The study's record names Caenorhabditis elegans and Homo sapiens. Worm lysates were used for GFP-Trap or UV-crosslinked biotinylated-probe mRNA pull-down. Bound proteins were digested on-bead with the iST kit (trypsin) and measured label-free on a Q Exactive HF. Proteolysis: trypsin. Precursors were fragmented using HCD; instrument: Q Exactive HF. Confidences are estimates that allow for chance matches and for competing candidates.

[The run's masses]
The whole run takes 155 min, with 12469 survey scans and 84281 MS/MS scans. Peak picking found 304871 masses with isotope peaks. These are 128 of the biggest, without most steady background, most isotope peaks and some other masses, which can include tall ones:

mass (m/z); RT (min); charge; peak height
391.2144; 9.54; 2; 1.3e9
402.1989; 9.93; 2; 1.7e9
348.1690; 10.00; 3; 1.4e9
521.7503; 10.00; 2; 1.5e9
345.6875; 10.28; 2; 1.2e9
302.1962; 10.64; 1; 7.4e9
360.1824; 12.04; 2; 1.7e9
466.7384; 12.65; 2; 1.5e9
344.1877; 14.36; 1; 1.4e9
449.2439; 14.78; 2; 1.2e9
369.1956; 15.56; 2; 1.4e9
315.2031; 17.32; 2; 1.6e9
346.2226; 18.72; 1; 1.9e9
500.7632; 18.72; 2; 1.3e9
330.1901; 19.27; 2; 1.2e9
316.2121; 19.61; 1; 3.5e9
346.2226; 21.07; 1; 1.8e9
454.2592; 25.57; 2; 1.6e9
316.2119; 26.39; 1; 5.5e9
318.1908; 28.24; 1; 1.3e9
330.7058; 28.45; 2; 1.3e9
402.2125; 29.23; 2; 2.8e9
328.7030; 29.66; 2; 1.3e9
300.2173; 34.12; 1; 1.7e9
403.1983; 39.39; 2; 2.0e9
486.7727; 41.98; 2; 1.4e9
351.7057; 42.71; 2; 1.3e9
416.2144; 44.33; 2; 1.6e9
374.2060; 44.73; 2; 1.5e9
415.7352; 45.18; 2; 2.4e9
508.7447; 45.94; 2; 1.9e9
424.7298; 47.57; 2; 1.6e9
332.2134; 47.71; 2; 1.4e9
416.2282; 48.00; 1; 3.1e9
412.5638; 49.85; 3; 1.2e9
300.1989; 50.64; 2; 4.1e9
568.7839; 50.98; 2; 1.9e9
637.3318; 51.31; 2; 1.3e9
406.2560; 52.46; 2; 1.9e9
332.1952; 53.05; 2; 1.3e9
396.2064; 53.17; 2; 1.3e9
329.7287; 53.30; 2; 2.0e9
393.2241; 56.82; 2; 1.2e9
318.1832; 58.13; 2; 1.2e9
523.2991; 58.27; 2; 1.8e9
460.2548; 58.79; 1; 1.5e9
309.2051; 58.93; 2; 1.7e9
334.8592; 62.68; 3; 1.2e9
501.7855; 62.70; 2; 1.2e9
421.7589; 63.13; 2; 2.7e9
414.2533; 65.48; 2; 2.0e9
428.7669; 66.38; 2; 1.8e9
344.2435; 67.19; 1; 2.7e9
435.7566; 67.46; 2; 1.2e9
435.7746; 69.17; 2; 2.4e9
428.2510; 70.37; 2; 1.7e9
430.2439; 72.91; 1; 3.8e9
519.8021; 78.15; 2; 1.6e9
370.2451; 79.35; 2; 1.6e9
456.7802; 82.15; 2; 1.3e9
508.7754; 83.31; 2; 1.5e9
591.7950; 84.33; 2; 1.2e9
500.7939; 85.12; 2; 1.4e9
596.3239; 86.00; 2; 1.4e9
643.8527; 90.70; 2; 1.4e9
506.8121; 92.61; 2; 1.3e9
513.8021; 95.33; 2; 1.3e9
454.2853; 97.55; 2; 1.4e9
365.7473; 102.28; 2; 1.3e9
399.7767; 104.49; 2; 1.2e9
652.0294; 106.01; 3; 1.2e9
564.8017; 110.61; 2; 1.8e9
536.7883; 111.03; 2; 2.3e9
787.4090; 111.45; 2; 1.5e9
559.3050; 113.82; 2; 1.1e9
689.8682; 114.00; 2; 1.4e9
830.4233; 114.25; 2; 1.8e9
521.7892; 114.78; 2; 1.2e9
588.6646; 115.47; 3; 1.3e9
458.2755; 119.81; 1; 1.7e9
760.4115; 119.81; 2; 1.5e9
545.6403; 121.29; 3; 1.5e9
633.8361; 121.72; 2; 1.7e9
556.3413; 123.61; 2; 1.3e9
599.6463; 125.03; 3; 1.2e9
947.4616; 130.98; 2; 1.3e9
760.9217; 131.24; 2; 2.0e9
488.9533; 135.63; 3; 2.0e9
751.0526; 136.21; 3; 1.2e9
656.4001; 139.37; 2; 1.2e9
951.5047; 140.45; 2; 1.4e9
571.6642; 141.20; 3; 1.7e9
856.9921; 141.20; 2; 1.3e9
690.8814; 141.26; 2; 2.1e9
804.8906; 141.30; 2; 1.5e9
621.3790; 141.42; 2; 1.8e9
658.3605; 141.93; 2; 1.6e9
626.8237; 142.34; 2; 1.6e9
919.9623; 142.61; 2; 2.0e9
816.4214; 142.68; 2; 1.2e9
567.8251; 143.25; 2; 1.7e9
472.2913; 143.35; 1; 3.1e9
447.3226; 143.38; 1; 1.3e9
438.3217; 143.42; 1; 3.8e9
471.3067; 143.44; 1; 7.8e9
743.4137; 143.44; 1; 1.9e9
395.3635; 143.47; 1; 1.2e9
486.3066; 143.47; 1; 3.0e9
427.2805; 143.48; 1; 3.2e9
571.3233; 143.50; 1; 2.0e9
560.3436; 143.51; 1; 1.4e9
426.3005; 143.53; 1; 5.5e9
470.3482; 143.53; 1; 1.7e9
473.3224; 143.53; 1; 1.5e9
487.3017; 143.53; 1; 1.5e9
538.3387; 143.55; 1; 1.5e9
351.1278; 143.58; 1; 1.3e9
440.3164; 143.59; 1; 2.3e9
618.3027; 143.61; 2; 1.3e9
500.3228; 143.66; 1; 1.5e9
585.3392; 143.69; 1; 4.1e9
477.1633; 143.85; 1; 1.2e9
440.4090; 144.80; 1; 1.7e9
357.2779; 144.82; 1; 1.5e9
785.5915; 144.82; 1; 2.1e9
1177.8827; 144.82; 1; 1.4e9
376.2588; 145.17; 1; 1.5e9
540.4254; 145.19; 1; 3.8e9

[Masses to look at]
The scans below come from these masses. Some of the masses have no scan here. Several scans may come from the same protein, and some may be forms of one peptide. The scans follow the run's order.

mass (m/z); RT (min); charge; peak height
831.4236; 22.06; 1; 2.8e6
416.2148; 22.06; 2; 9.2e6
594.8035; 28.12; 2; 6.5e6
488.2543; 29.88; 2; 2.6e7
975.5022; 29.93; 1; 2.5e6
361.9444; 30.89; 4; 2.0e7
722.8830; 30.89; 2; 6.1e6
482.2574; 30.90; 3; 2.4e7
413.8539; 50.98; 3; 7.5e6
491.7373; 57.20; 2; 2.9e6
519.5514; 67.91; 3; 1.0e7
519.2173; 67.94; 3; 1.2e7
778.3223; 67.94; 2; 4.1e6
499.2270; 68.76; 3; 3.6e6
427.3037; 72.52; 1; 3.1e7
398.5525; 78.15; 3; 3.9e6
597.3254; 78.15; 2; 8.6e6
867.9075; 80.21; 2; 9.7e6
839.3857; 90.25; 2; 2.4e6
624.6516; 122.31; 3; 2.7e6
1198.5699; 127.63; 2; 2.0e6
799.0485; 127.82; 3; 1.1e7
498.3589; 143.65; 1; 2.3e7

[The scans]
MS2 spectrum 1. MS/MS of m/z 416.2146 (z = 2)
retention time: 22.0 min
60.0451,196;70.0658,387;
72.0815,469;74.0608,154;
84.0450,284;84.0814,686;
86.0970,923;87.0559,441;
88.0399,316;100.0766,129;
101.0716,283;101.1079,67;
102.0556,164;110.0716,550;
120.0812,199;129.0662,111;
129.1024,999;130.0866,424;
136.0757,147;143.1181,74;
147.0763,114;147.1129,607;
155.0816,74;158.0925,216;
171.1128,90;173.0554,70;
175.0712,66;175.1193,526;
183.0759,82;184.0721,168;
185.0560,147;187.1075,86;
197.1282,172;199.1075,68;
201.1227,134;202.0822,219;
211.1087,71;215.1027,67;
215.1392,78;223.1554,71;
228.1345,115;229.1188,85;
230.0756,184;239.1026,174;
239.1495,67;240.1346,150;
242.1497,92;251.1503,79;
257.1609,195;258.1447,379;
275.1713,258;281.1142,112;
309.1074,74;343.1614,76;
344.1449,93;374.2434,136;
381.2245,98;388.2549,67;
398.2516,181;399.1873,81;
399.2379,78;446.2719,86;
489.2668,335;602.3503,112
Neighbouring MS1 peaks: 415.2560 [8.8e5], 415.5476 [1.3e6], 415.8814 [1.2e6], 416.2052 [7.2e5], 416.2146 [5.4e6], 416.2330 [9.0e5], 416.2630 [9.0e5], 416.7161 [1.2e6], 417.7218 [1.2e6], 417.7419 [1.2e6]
Explained peaks:
- 147.1129: y1 +K
- 275.1713: y2 +Q
- 374.2434: y3 +V
- 489.2668: y4 +D
- 602.3503: y5 +L
- 230.0756: b2 +ND
- 343.1614: b3 +L
- 129.1024: y1-H2O
- 130.0866: y1-NH3
- 257.1609: y2-H2O
- 258.1447: y2-NH3
- 87.0559: a1
- 202.0822: a2
- 344.1449: internal DLD
- 72.0815: Imm-V
- 84.0450: Imm-Q-NH3
- 84.0814: Imm-K-NH3
- 86.0970: Imm-L/I
- 88.0399: Imm-D
- 101.0716: Imm-Q
- 101.1079: Imm-K
Rank 1: NDLDVQK
Posterior probability: 99%

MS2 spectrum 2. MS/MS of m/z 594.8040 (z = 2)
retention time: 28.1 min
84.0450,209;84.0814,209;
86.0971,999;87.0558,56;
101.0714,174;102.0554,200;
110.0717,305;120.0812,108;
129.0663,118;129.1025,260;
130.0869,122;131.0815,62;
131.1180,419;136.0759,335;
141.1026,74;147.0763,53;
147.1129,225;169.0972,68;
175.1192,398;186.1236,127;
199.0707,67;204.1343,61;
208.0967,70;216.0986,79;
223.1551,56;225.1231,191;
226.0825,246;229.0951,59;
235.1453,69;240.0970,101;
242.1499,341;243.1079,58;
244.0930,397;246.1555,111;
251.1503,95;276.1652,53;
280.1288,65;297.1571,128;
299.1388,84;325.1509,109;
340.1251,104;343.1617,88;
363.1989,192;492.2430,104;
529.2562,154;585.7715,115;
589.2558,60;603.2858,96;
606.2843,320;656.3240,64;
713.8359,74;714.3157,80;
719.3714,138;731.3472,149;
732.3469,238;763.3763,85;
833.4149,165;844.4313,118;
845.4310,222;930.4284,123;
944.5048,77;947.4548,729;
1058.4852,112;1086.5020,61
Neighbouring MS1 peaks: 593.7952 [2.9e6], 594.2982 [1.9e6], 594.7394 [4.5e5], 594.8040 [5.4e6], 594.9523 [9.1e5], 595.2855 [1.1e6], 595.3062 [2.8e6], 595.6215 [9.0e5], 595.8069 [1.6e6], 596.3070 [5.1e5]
Explained peaks:
- 175.1192: y1 +R
- 276.1652: y2 +T
- 363.1989: y3 +S
- 492.2430: y4 +E
- 606.2843: y5 +N
- 719.3714: y6 +L
- 833.4149: y7 +N
- 947.4548: y8 +N
- 242.1499: b2 +LQ
- 589.2558: y5-NH3
- 930.4284: y8-NH3
- 1058.4852: y9-NH3
- 529.2562: y9-H2O++
- 225.1231: b2-NH3
- 84.0450: Imm-E-H2O
- 86.0971: Imm-L/I
- 87.0558: Imm-N
- 101.0714: Imm-Q
- 102.0554: Imm-E
Rank 1: LQNNLNESTR
Posterior probability: 99%

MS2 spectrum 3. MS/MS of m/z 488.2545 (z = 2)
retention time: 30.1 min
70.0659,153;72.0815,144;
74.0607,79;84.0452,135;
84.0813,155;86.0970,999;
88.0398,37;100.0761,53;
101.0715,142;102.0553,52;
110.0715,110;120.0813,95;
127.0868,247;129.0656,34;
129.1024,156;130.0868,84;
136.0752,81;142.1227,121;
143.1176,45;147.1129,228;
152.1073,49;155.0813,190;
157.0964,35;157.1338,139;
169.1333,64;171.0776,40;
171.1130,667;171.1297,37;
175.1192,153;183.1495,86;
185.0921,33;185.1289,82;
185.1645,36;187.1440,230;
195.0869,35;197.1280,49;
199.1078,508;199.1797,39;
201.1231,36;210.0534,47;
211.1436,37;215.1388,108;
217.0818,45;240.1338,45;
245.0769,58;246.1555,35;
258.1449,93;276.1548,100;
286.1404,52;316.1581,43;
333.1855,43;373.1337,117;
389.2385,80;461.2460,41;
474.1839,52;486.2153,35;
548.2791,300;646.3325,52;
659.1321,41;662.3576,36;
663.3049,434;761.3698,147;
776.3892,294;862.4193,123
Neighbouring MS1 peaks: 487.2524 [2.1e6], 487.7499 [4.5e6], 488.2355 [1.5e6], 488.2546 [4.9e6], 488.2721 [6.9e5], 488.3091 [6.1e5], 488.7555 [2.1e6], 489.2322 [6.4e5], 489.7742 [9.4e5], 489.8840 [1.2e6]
Explained peaks:
- 147.1129: y1 +K
- 276.1548: y2 +E
- 389.2385: y3 +I
- 761.3698: y6 +DEQ
- 862.4193: y7 +T
- 215.1388: b2 +LT
- 129.1024: y1-H2O
- 130.0868: y1-NH3
- 258.1449: y2-H2O
- 197.1280: b2-H2O
- 187.1440: a2
- 373.1337: internal DEQ
- 474.1839: internal TDEQ
- 486.2153: internal DEQI
- 74.0607: Imm-T
- 84.0452: Imm-E-H2O
- 84.0813: Imm-K-NH3
- 86.0970: Imm-L/I
- 88.0398: Imm-D
- 101.0715: Imm-Q
- 102.0553: Imm-E
Rank 1: LTDEQIEK
Posterior probability: 99%

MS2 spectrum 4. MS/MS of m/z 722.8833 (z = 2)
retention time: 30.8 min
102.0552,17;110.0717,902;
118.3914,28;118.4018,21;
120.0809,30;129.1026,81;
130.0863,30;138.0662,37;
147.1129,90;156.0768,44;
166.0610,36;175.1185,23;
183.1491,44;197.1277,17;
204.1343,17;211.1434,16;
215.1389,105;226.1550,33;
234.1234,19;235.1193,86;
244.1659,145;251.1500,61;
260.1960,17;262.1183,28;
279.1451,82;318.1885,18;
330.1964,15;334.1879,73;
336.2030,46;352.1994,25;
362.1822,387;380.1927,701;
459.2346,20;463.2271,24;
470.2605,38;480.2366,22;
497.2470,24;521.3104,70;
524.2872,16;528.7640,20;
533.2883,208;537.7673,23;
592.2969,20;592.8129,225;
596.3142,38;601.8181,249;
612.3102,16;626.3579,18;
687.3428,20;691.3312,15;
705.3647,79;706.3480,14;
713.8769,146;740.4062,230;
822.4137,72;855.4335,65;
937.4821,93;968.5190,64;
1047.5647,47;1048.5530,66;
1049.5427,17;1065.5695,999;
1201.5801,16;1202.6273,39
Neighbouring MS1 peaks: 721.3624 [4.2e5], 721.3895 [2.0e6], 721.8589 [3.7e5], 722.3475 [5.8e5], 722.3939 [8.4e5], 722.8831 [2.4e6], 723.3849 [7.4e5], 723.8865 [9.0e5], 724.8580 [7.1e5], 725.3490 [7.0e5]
Explained peaks:
- 147.1129: y1 +K
- 244.1659: y2 +P
- 470.2605: y4 +PE
- 626.3579: y5 +R
- 740.4062: y6 +N
- 855.4335: y7 +D
- 968.5190: y8 +I
- 1065.5695: y9 +P
- 533.2883: y9++
- 1202.6273: y10 +H
- 601.8181: y10++
- 380.1927: b3 +EIH
- 129.1026: y1-H2O
- 130.0863: y1-NH3
- 226.1550: y2-H2O
- 1047.5647: y9-H2O
- 524.2872: y9-H2O++
- 592.8129: y10-H2O++
- 362.1822: b3-H2O
- 459.2346: b4-H2O
- 687.3428: b6-H2O
- 592.2969: b10-H2O++
- 102.0552: a1
- 215.1389: a2
- 352.1994: a3
- 713.8769: precursor-H2O++
- 183.1491: internal PI-CO
- 211.1434: internal PI
- 235.1193: internal HP
- 251.1500: internal IH
- 463.2271: internal HPID
- 497.2470: internal NRPE
- 596.3142: internal PIDNR
- 110.0717: Imm-H
Rank 1: EIHPIDNRPEPK
Posterior probability: 99%

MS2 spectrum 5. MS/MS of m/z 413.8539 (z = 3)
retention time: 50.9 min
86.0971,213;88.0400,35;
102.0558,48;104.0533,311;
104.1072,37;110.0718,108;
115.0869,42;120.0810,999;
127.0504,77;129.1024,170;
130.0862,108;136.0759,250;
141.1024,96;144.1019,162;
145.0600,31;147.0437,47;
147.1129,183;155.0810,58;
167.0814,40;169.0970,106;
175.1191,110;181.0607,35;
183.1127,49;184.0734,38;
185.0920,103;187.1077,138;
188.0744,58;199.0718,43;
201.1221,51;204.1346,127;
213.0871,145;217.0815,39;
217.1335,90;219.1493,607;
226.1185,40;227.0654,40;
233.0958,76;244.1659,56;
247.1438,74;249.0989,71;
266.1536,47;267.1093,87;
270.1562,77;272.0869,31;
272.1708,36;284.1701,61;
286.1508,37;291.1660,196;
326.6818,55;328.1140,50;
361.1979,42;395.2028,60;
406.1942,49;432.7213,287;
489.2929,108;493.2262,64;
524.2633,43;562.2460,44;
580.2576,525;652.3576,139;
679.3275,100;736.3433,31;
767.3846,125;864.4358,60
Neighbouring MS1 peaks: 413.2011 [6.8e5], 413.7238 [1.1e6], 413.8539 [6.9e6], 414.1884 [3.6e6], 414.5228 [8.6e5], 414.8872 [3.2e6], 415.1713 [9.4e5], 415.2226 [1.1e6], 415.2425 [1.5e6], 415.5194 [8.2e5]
Explained peaks:
- 147.1129: y1 +K
- 489.2929: y3 +WR
- 652.3576: y4 +Y
- 326.6818: y4++
- 767.3846: y5 +D
- 864.4358: y6 +P
- 432.7213: y6++
- 129.1024: y1-H2O
- 130.0862: y1-NH3
- 233.0958: a2
- 328.1140: internal DPD
- 88.0400: Imm-D
- 102.0558: Imm-E
- 104.0533: Imm-M
- 136.0759: Imm-Y
Rank 1: MEDPDYWRK
Posterior probability: 99%

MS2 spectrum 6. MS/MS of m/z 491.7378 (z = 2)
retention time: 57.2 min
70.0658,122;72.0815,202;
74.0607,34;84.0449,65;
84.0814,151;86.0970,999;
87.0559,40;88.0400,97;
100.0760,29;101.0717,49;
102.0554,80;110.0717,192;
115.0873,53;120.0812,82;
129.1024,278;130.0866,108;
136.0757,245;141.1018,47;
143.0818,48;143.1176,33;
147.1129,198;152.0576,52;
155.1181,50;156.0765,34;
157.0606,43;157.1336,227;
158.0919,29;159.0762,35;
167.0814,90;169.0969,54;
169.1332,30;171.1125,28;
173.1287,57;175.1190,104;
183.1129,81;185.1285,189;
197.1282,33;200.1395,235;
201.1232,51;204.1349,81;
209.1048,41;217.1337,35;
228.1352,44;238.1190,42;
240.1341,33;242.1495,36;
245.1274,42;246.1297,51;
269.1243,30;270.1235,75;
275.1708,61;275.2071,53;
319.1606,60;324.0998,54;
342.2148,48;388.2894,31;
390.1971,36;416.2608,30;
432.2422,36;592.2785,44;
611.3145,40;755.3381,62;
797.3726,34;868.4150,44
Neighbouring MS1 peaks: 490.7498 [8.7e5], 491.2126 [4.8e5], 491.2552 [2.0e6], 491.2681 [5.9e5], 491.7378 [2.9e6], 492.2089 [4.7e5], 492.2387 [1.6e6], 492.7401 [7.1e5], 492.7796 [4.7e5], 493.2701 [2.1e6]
Explained peaks:
- 147.1129: y1 +K
- 204.1349: y2 +G
- 319.1606: y3 +D
- 432.2422: y4 +I
- 592.2785: y5 +C[Carbamidomethyl]
- 755.3381: y6 +Y
- 868.4150: y7 +L
- 228.1352: b2 +NL
- 129.1024: y1-H2O
- 130.0866: y1-NH3
- 87.0559: a1
- 200.1395: a2
- 84.0814: Imm-K-NH3
- 86.0970: Imm-L/I
- 88.0400: Imm-D
- 136.0757: Imm-Y
Rank 1: NLYC[Carbamidomethyl]IDGK
Posterior probability: 99%

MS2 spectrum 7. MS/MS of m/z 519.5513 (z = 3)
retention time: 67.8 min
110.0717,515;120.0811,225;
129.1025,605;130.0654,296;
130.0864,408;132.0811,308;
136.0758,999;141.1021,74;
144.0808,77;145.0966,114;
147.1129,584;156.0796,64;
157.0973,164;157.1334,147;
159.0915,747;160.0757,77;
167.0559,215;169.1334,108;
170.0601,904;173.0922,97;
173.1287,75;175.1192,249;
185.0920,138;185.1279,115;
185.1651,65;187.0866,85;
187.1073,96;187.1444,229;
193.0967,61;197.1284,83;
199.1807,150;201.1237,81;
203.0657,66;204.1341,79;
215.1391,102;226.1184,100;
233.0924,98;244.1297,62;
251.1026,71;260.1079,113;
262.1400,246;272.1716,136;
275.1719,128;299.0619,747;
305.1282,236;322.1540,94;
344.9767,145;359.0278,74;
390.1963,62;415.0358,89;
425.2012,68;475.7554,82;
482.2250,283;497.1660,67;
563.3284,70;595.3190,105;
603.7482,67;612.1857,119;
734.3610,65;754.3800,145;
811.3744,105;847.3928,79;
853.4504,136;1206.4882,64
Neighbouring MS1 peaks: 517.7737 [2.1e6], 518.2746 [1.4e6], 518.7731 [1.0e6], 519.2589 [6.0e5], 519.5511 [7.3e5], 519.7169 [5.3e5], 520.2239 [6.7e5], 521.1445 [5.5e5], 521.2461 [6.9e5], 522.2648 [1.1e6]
Explained peaks:
- 147.1129: y1 +K
- 262.1400: y2 +D
- 425.2012: y3 +Y
- 482.2250: y4 +G
- 847.3928: y7 +DHI
- 1206.4882: y10 +DDE
- 603.7482: y10++
- 129.1025: y1-H2O
- 130.0864: y1-NH3
- 244.1297: y2-H2O
- 322.1540: a2
- 497.1660: internal DEDH
- 110.0717: Imm-H
- 136.0758: Imm-Y
- 159.0915: Imm-W
Rank 1: WYDDEDHIGYDK as its M+1 isotope
Posterior probability: 99%

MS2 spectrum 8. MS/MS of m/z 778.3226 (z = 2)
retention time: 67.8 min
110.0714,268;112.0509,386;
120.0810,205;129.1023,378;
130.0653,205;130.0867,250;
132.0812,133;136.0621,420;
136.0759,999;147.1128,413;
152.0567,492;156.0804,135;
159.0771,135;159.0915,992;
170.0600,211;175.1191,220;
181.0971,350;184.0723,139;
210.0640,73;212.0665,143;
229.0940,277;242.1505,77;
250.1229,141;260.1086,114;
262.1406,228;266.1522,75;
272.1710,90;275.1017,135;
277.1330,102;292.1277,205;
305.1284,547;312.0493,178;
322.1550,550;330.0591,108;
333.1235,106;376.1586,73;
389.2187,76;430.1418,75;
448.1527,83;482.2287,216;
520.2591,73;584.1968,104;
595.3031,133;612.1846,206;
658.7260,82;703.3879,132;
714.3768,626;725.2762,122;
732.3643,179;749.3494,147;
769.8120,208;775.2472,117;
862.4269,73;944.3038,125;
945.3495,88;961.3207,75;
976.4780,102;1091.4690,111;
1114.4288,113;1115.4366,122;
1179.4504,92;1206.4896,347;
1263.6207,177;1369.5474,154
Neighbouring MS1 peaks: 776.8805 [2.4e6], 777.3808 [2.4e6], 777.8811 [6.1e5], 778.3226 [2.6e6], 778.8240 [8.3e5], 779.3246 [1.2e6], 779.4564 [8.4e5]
Explained peaks:
- 147.1128: y1 +K
- 262.1406: y2 +D
- 482.2287: y4 +GY
- 595.3031: y5 +I
- 732.3643: y6 +H
- 1091.4690: y9 +DED
- 1206.4896: y10 +D
- 1369.5474: y11 +Y
- 961.3207: b7
- 129.1023: y1-H2O
- 130.0867: y1-NH3
- 322.1550: a2
- 769.8120: precursor-NH3++
- 110.0714: Imm-H
- 136.0759: Imm-Y
- 159.0915: Imm-W
Rank 1: WYDDEDHIGYDK
Posterior probability: 99%

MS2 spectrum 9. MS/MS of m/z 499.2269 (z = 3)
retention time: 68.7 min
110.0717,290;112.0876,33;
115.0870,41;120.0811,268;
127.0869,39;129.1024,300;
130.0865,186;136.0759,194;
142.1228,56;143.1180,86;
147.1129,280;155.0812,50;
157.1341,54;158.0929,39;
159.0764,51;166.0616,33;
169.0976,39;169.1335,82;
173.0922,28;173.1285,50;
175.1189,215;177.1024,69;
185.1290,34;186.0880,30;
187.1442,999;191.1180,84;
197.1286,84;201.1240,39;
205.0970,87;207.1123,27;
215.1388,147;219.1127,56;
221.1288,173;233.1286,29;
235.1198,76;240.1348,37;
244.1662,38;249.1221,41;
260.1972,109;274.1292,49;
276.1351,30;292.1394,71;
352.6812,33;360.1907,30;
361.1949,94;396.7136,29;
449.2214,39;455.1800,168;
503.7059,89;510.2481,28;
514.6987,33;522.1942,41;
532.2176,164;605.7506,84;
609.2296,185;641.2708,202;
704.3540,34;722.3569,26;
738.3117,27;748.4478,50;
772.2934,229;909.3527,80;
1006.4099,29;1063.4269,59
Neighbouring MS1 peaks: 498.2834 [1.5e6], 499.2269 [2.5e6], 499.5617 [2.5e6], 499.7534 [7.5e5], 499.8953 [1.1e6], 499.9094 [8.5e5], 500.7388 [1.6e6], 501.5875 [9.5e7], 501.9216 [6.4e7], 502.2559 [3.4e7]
Explained peaks: none made
Rank 1: no reliable match

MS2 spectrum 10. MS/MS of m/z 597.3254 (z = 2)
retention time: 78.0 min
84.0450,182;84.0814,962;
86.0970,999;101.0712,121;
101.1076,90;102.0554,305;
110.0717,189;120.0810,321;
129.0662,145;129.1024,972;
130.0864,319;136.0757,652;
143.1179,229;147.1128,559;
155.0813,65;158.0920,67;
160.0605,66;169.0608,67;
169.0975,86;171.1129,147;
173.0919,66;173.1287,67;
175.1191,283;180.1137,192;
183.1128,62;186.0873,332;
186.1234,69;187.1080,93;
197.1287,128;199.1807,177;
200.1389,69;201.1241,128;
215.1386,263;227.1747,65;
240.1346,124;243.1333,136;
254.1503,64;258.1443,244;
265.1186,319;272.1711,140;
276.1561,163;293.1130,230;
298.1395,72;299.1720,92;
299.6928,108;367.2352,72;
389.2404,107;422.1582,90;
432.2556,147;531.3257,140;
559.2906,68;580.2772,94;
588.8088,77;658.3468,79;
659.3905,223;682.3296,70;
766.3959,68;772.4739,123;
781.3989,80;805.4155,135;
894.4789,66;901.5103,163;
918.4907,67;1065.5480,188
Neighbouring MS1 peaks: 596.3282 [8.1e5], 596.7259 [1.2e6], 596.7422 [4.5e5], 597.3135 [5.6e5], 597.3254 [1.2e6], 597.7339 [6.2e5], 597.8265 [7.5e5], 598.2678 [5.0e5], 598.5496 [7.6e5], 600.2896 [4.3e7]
Explained peaks:
- 147.1128: y1 +K
- 276.1561: y2 +E
- 389.2404: y3 +L
- 766.3959: y6 +ETF
- 1065.5480: y9 +GEI
- 186.1234: b2 +KG
- 658.3468: b6
- 805.4155: b7 +F
- 918.4907: b8 +L
- 129.1024: y1-H2O
- 130.0864: y1-NH3
- 258.1443: y2-H2O
- 169.0975: b2-NH3
- 298.1395: b3-NH3
- 101.1076: a1
- 588.8088: precursor-NH3++
- 84.0450: Imm-E-H2O
- 84.0814: Imm-K-NH3
- 86.0970: Imm-L/I
- 102.0554: Imm-E
- 120.0810: Imm-F
Rank 1: KGEIETFLEK
Posterior probability: 99%

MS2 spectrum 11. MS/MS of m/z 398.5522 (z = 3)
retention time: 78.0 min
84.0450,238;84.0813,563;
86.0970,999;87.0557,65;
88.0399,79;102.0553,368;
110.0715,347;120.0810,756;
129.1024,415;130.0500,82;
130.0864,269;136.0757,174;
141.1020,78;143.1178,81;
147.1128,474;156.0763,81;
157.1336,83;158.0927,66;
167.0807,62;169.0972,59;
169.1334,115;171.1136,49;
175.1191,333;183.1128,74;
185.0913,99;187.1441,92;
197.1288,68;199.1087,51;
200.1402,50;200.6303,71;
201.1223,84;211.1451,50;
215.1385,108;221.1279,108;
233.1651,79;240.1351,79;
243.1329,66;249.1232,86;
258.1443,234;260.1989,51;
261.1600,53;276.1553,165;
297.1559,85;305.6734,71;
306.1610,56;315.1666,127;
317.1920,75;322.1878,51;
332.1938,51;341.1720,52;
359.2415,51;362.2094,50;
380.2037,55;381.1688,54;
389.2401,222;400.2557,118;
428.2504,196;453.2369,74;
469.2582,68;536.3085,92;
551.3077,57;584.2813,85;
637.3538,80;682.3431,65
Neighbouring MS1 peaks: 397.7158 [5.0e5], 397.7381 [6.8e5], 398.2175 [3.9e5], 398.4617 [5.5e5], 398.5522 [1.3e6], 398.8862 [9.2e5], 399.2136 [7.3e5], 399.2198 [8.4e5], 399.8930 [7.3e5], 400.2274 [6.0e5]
The same neutral mass as scan 10, in a different charge state and at about the same time. Recurring here: scan 10's y1, y2 and y3.
Explained peaks:
- 147.1128: y1 +K
- 276.1553: y2 +E
- 389.2401: y3 +L
- 536.3085: y4 +F
- 637.3538: y5 +T
- 315.1666: b3 +KGE
- 428.2504: b4 +I
- 129.1024: y1-H2O
- 130.0864: y1-NH3
- 258.1443: y2-H2O
- 169.0972: b2-NH3
- 297.1559: b3-H2O
- 400.2557: a4
- 215.1385: internal EI-CO
- 221.1279: internal TF-CO
- 233.1651: internal FL-CO
- 243.1329: internal EI
- 249.1232: internal TF
- 261.1600: internal FL
- 362.2094: internal TFL
- 84.0450: Imm-E-H2O
- 84.0813: Imm-K-NH3
- 86.0970: Imm-L/I
- 102.0553: Imm-E
- 120.0810: Imm-F
Rank 1: KGEIETFLEK
Posterior probability: 99%

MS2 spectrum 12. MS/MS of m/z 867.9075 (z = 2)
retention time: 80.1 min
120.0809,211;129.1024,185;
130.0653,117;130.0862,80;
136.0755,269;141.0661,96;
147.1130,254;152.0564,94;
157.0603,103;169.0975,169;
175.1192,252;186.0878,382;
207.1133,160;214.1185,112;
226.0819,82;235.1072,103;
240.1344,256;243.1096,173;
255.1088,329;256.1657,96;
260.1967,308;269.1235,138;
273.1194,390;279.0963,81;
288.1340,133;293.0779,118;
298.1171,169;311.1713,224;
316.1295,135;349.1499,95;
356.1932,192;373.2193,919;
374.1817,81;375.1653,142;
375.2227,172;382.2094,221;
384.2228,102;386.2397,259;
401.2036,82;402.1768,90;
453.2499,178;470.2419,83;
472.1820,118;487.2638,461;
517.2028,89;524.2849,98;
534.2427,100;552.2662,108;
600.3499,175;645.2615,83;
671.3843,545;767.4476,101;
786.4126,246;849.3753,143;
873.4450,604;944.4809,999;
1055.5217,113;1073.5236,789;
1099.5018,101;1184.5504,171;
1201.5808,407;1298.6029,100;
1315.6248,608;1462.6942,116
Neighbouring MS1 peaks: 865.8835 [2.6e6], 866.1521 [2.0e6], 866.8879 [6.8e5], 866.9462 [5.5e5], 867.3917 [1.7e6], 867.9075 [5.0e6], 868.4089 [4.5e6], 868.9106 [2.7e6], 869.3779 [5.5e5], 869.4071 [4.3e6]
Explained peaks:
- 175.1192: y1 +R
- 373.2193: y3 +PT
- 487.2638: y4 +N
- 600.3499: y5 +L
- 671.3843: y6 +A
- 786.4126: y7 +D
- 873.4450: y8 +S
- 944.4809: y9 +A
- 1073.5236: y10 +E
- 1201.5808: y11 +Q
- 1315.6248: y12 +N
- 1462.6942: y13 +F
- 186.0878: b2 +AN
- 273.1194: b3 +S
- 356.1932: y3-NH3
- 1055.5217: y10-H2O
- 1184.5504: y11-NH3
- 1298.6029: y12-NH3
- 255.1088: b3-H2O
- 402.1768: b4-H2O
- 517.2028: b5-NH3
- 645.2615: b6-NH3
- 207.1133: internal SF-CO
- 235.1072: internal SF
- 243.1096: internal NQ
- 349.1499: internal NSF
- 120.0809: Imm-F
Rank 1: ANSFNQEASDALNPTR
Posterior probability: 99%

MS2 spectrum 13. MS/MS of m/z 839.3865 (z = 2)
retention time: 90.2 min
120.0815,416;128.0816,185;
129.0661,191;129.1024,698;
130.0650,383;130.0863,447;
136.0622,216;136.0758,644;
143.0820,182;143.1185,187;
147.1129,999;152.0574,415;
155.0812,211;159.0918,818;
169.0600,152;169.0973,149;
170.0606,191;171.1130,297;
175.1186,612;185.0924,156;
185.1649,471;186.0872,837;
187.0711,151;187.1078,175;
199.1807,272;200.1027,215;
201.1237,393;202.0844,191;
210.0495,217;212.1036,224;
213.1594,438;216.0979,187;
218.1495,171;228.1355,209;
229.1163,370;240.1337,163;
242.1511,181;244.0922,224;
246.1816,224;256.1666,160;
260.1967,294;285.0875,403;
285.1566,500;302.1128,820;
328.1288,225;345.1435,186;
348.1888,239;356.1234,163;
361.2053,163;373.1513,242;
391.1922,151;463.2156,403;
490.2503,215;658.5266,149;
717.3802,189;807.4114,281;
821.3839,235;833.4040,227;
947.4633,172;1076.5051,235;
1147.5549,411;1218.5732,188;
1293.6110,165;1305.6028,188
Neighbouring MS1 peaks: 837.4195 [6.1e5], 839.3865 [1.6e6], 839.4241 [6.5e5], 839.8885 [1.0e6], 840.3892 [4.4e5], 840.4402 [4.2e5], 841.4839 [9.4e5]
Explained peaks:
- 147.1129: y1 +K
- 246.1816: y2 +V
- 361.2053: y3 +D
- 490.2503: y4 +E
- 717.3802: y6 +NI
- 947.4633: y8 +TE
- 1076.5051: y9 +E
- 1147.5549: y10 +A
- 1218.5732: y11 +A
- 1305.6028: y12 +S
- 302.1128: b2 +WD
- 373.1513: b3 +A
- 129.1024: y1-H2O
- 130.0863: y1-NH3
- 159.0918: Imm-W
Rank 1: WDASAAETENIEDVK
Posterior probability: 99%

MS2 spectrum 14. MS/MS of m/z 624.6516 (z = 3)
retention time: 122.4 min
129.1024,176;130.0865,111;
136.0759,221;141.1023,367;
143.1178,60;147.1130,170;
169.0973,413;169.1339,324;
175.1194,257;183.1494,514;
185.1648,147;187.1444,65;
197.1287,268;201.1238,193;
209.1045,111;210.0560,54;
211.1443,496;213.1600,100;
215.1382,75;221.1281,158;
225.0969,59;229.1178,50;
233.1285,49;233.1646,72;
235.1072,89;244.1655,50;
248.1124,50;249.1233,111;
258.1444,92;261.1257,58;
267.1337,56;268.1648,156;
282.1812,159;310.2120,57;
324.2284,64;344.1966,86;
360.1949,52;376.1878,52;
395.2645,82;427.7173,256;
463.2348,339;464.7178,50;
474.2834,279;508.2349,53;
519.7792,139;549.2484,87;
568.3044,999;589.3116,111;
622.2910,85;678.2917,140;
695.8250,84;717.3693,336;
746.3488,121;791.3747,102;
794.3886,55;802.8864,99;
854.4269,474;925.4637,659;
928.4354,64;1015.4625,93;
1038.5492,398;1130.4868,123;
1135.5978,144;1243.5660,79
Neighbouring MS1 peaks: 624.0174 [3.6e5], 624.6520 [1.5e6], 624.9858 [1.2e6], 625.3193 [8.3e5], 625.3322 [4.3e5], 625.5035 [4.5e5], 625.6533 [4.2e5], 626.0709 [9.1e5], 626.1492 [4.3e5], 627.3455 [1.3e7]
Explained peaks:
- 147.1130: y1 +K
- 549.2484: y4 +C[Carbamidomethyl]NQ
- 678.2917: y5 +E
- 791.3747: y6 +I
- 928.4354: y7 +H
- 464.7178: y7++
- 1015.4625: y8 +S
- 508.2349: y8++
- 1130.4868: y9 +D
- 1243.5660: y10 +L
- 622.2910: y10++
- 695.8250: y11++ +F
- 746.3488: y12++ +T
- 802.8864: y13++ +L
- 169.0973: b2 +AP
- 268.1648: b3 +V
- 129.1024: y1-H2O
- 130.0865: y1-NH3
- 258.1444: y2-NH3
- 794.3886: y13-NH3++
- 854.4269: b15-H2O++
- 141.1023: a2
- 310.2120: internal PVL
- 376.1878: internal FLD
Rank 1: APVLTFLDSHIEC[Carbamidomethyl]NQK
Posterior probability: 99%

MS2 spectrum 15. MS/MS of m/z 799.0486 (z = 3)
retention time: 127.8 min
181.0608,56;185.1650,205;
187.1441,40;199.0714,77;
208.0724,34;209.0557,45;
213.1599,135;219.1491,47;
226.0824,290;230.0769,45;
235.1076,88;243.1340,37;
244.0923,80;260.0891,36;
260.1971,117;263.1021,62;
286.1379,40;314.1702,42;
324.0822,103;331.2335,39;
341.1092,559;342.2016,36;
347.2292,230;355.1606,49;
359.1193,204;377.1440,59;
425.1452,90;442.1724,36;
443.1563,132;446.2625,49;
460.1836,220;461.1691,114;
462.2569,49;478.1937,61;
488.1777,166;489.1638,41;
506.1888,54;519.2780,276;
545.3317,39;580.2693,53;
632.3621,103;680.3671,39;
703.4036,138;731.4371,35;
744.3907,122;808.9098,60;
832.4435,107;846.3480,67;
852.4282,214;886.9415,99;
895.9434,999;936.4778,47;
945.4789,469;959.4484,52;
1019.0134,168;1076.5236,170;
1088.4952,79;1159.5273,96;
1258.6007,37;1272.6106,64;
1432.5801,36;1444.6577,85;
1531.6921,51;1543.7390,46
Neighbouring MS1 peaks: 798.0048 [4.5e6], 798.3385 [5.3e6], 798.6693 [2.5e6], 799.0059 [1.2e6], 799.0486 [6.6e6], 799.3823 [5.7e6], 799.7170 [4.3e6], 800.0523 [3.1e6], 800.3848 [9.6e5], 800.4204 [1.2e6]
Explained peaks:
- 260.1971: y2 +IK
- 347.2292: y3 +S
- 462.2569: y4 +D
- 519.2780: y5 +G
- 632.3621: y6 +I
- 703.4036: y7 +A
- 832.4435: y8 +E
- 680.3671: y12++
- 744.3907: y13++ +Q
- 808.9098: y14++ +E
- 852.4282: y15++ +S
- 895.9434: y16++ +S
- 945.4789: y17++ +V
- 1019.0134: y18++ +F
- 1076.5236: y19++ +D
- 244.0923: b2 +EN
- 359.1193: b3 +D
- 506.1888: b4 +F
- 886.9415: y16-H2O++
- 936.4778: y17-H2O++
- 226.0824: b2-H2O
- 341.1092: b3-H2O
- 488.1777: b4-H2O
- 489.1638: b4-NH3
- 478.1937: a4
- 230.0769: internal ND
- 235.1076: internal DF-CO
- 243.1340: internal EI
- 260.0891: internal GDS
- 263.1021: internal DF
- 286.1379: internal IGD
- 314.1702: internal IEA
- 377.1440: internal NDF
Rank 1: ENDFVSSEQREEIEAIGDSIK
Posterior probability: 99%

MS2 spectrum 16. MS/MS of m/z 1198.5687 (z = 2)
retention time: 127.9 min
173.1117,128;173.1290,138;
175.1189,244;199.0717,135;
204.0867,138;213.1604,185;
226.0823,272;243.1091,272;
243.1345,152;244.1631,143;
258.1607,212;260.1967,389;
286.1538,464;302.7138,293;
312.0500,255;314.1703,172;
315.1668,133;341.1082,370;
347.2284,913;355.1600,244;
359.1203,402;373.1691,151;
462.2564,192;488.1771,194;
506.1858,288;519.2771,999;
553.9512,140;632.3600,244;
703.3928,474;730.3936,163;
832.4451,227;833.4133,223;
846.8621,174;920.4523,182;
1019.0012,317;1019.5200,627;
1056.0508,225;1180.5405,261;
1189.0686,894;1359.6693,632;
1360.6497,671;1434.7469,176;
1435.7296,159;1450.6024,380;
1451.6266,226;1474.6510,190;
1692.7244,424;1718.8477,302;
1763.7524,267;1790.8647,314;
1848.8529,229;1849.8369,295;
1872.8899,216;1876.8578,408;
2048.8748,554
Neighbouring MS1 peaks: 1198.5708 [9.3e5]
Explained peaks:
- 260.1967: y2 +IK
- 347.2284: y3 +S
- 462.2564: y4 +D
- 519.2771: y5 +G
- 632.3600: y6 +I
- 703.3928: y7 +A
- 832.4451: y8 +E
- 1790.8647: y16
- 1019.0012: y18++ +FV
- 359.1203: b3 +END
- 506.1858: b4 +F
- 1450.6024: b12
- 1692.7244: b14 +IE
- 846.8621: b14++
- 1763.7524: b15 +A
- 1876.8578: b16 +I
- 2048.8748: b18 +GD
- 1872.8899: y17-NH3
- 226.0823: b2-H2O
- 341.1082: b3-H2O
- 488.1771: b4-H2O
- 1848.8529: a16
- 1189.0686: precursor-H2O++
- 243.1345: internal EI
- 314.1703: internal IEA
- 373.1691: internal IGDS
Rank 1: ENDFVSSEQREEIEAIGDSIK as its M+1 isotope
Posterior probability: 99%

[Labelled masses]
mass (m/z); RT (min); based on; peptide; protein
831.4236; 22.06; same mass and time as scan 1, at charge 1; NDLDVQK; fzo-1
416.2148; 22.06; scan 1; NDLDVQK; fzo-1
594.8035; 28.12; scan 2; LQNNLNESTR; fzo-1
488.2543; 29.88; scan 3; LTDEQIEK; Y48B6A.1
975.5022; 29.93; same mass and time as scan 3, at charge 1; LTDEQIEK; Y48B6A.1
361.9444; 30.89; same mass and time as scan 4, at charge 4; EIHPIDNRPEPK; Y48B6A.1
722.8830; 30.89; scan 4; EIHPIDNRPEPK; Y48B6A.1
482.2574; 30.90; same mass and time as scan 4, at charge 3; EIHPIDNRPEPK; Y48B6A.1
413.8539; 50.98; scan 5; MEDPDYWRK; Y48B6A.1
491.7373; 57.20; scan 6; NLYC[Carbamidomethyl]IDGK; mig-6
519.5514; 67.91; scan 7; WYDDEDHIGYDK as its M+1 isotope; Y48B6A.1
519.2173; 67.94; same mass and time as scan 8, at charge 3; WYDDEDHIGYDK; Y48B6A.1
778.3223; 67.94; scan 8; WYDDEDHIGYDK; Y48B6A.1
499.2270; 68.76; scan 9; unlabelled; -
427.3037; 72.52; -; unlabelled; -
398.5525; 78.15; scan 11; KGEIETFLEK; Y48B6A.1
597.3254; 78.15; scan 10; KGEIETFLEK; Y48B6A.1
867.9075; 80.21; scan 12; ANSFNQEASDALNPTR; gly-4
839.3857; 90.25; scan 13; WDASAAETENIEDVK; fzo-1
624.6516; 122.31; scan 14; APVLTFLDSHIEC[Carbamidomethyl]NQK; gly-4
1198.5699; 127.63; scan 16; ENDFVSSEQREEIEAIGDSIK as its M+1 isotope; fzo-1
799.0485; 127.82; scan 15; ENDFVSSEQREEIEAIGDSIK; fzo-1
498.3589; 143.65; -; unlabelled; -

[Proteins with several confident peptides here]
- Scans 1, 2, 13, 15 and 16: 4 peptides of Transmembrane GTPase fzo-1 (fzo-1, Q23424). These scans cover residues 70-90, 272-286, 400-409 and 725-731 of its 774 residues.
- Scans 3, 4, 5, 7, 8, 10 and 11: 5 peptides of Ribosome biogenesis protein BOP1 homolog (Y48B6A.1, Q9U2A9). These scans cover residues 70-81, 92-110, 122-129 and 158-169 of its 674 residues.
- Scans 12 and 14: 2 peptides of Polypeptide N-acetylgalactosaminyltransferase 4 (gly-4, Q8I136). These scans cover residues 115-130 and 232-247 of its 589 residues.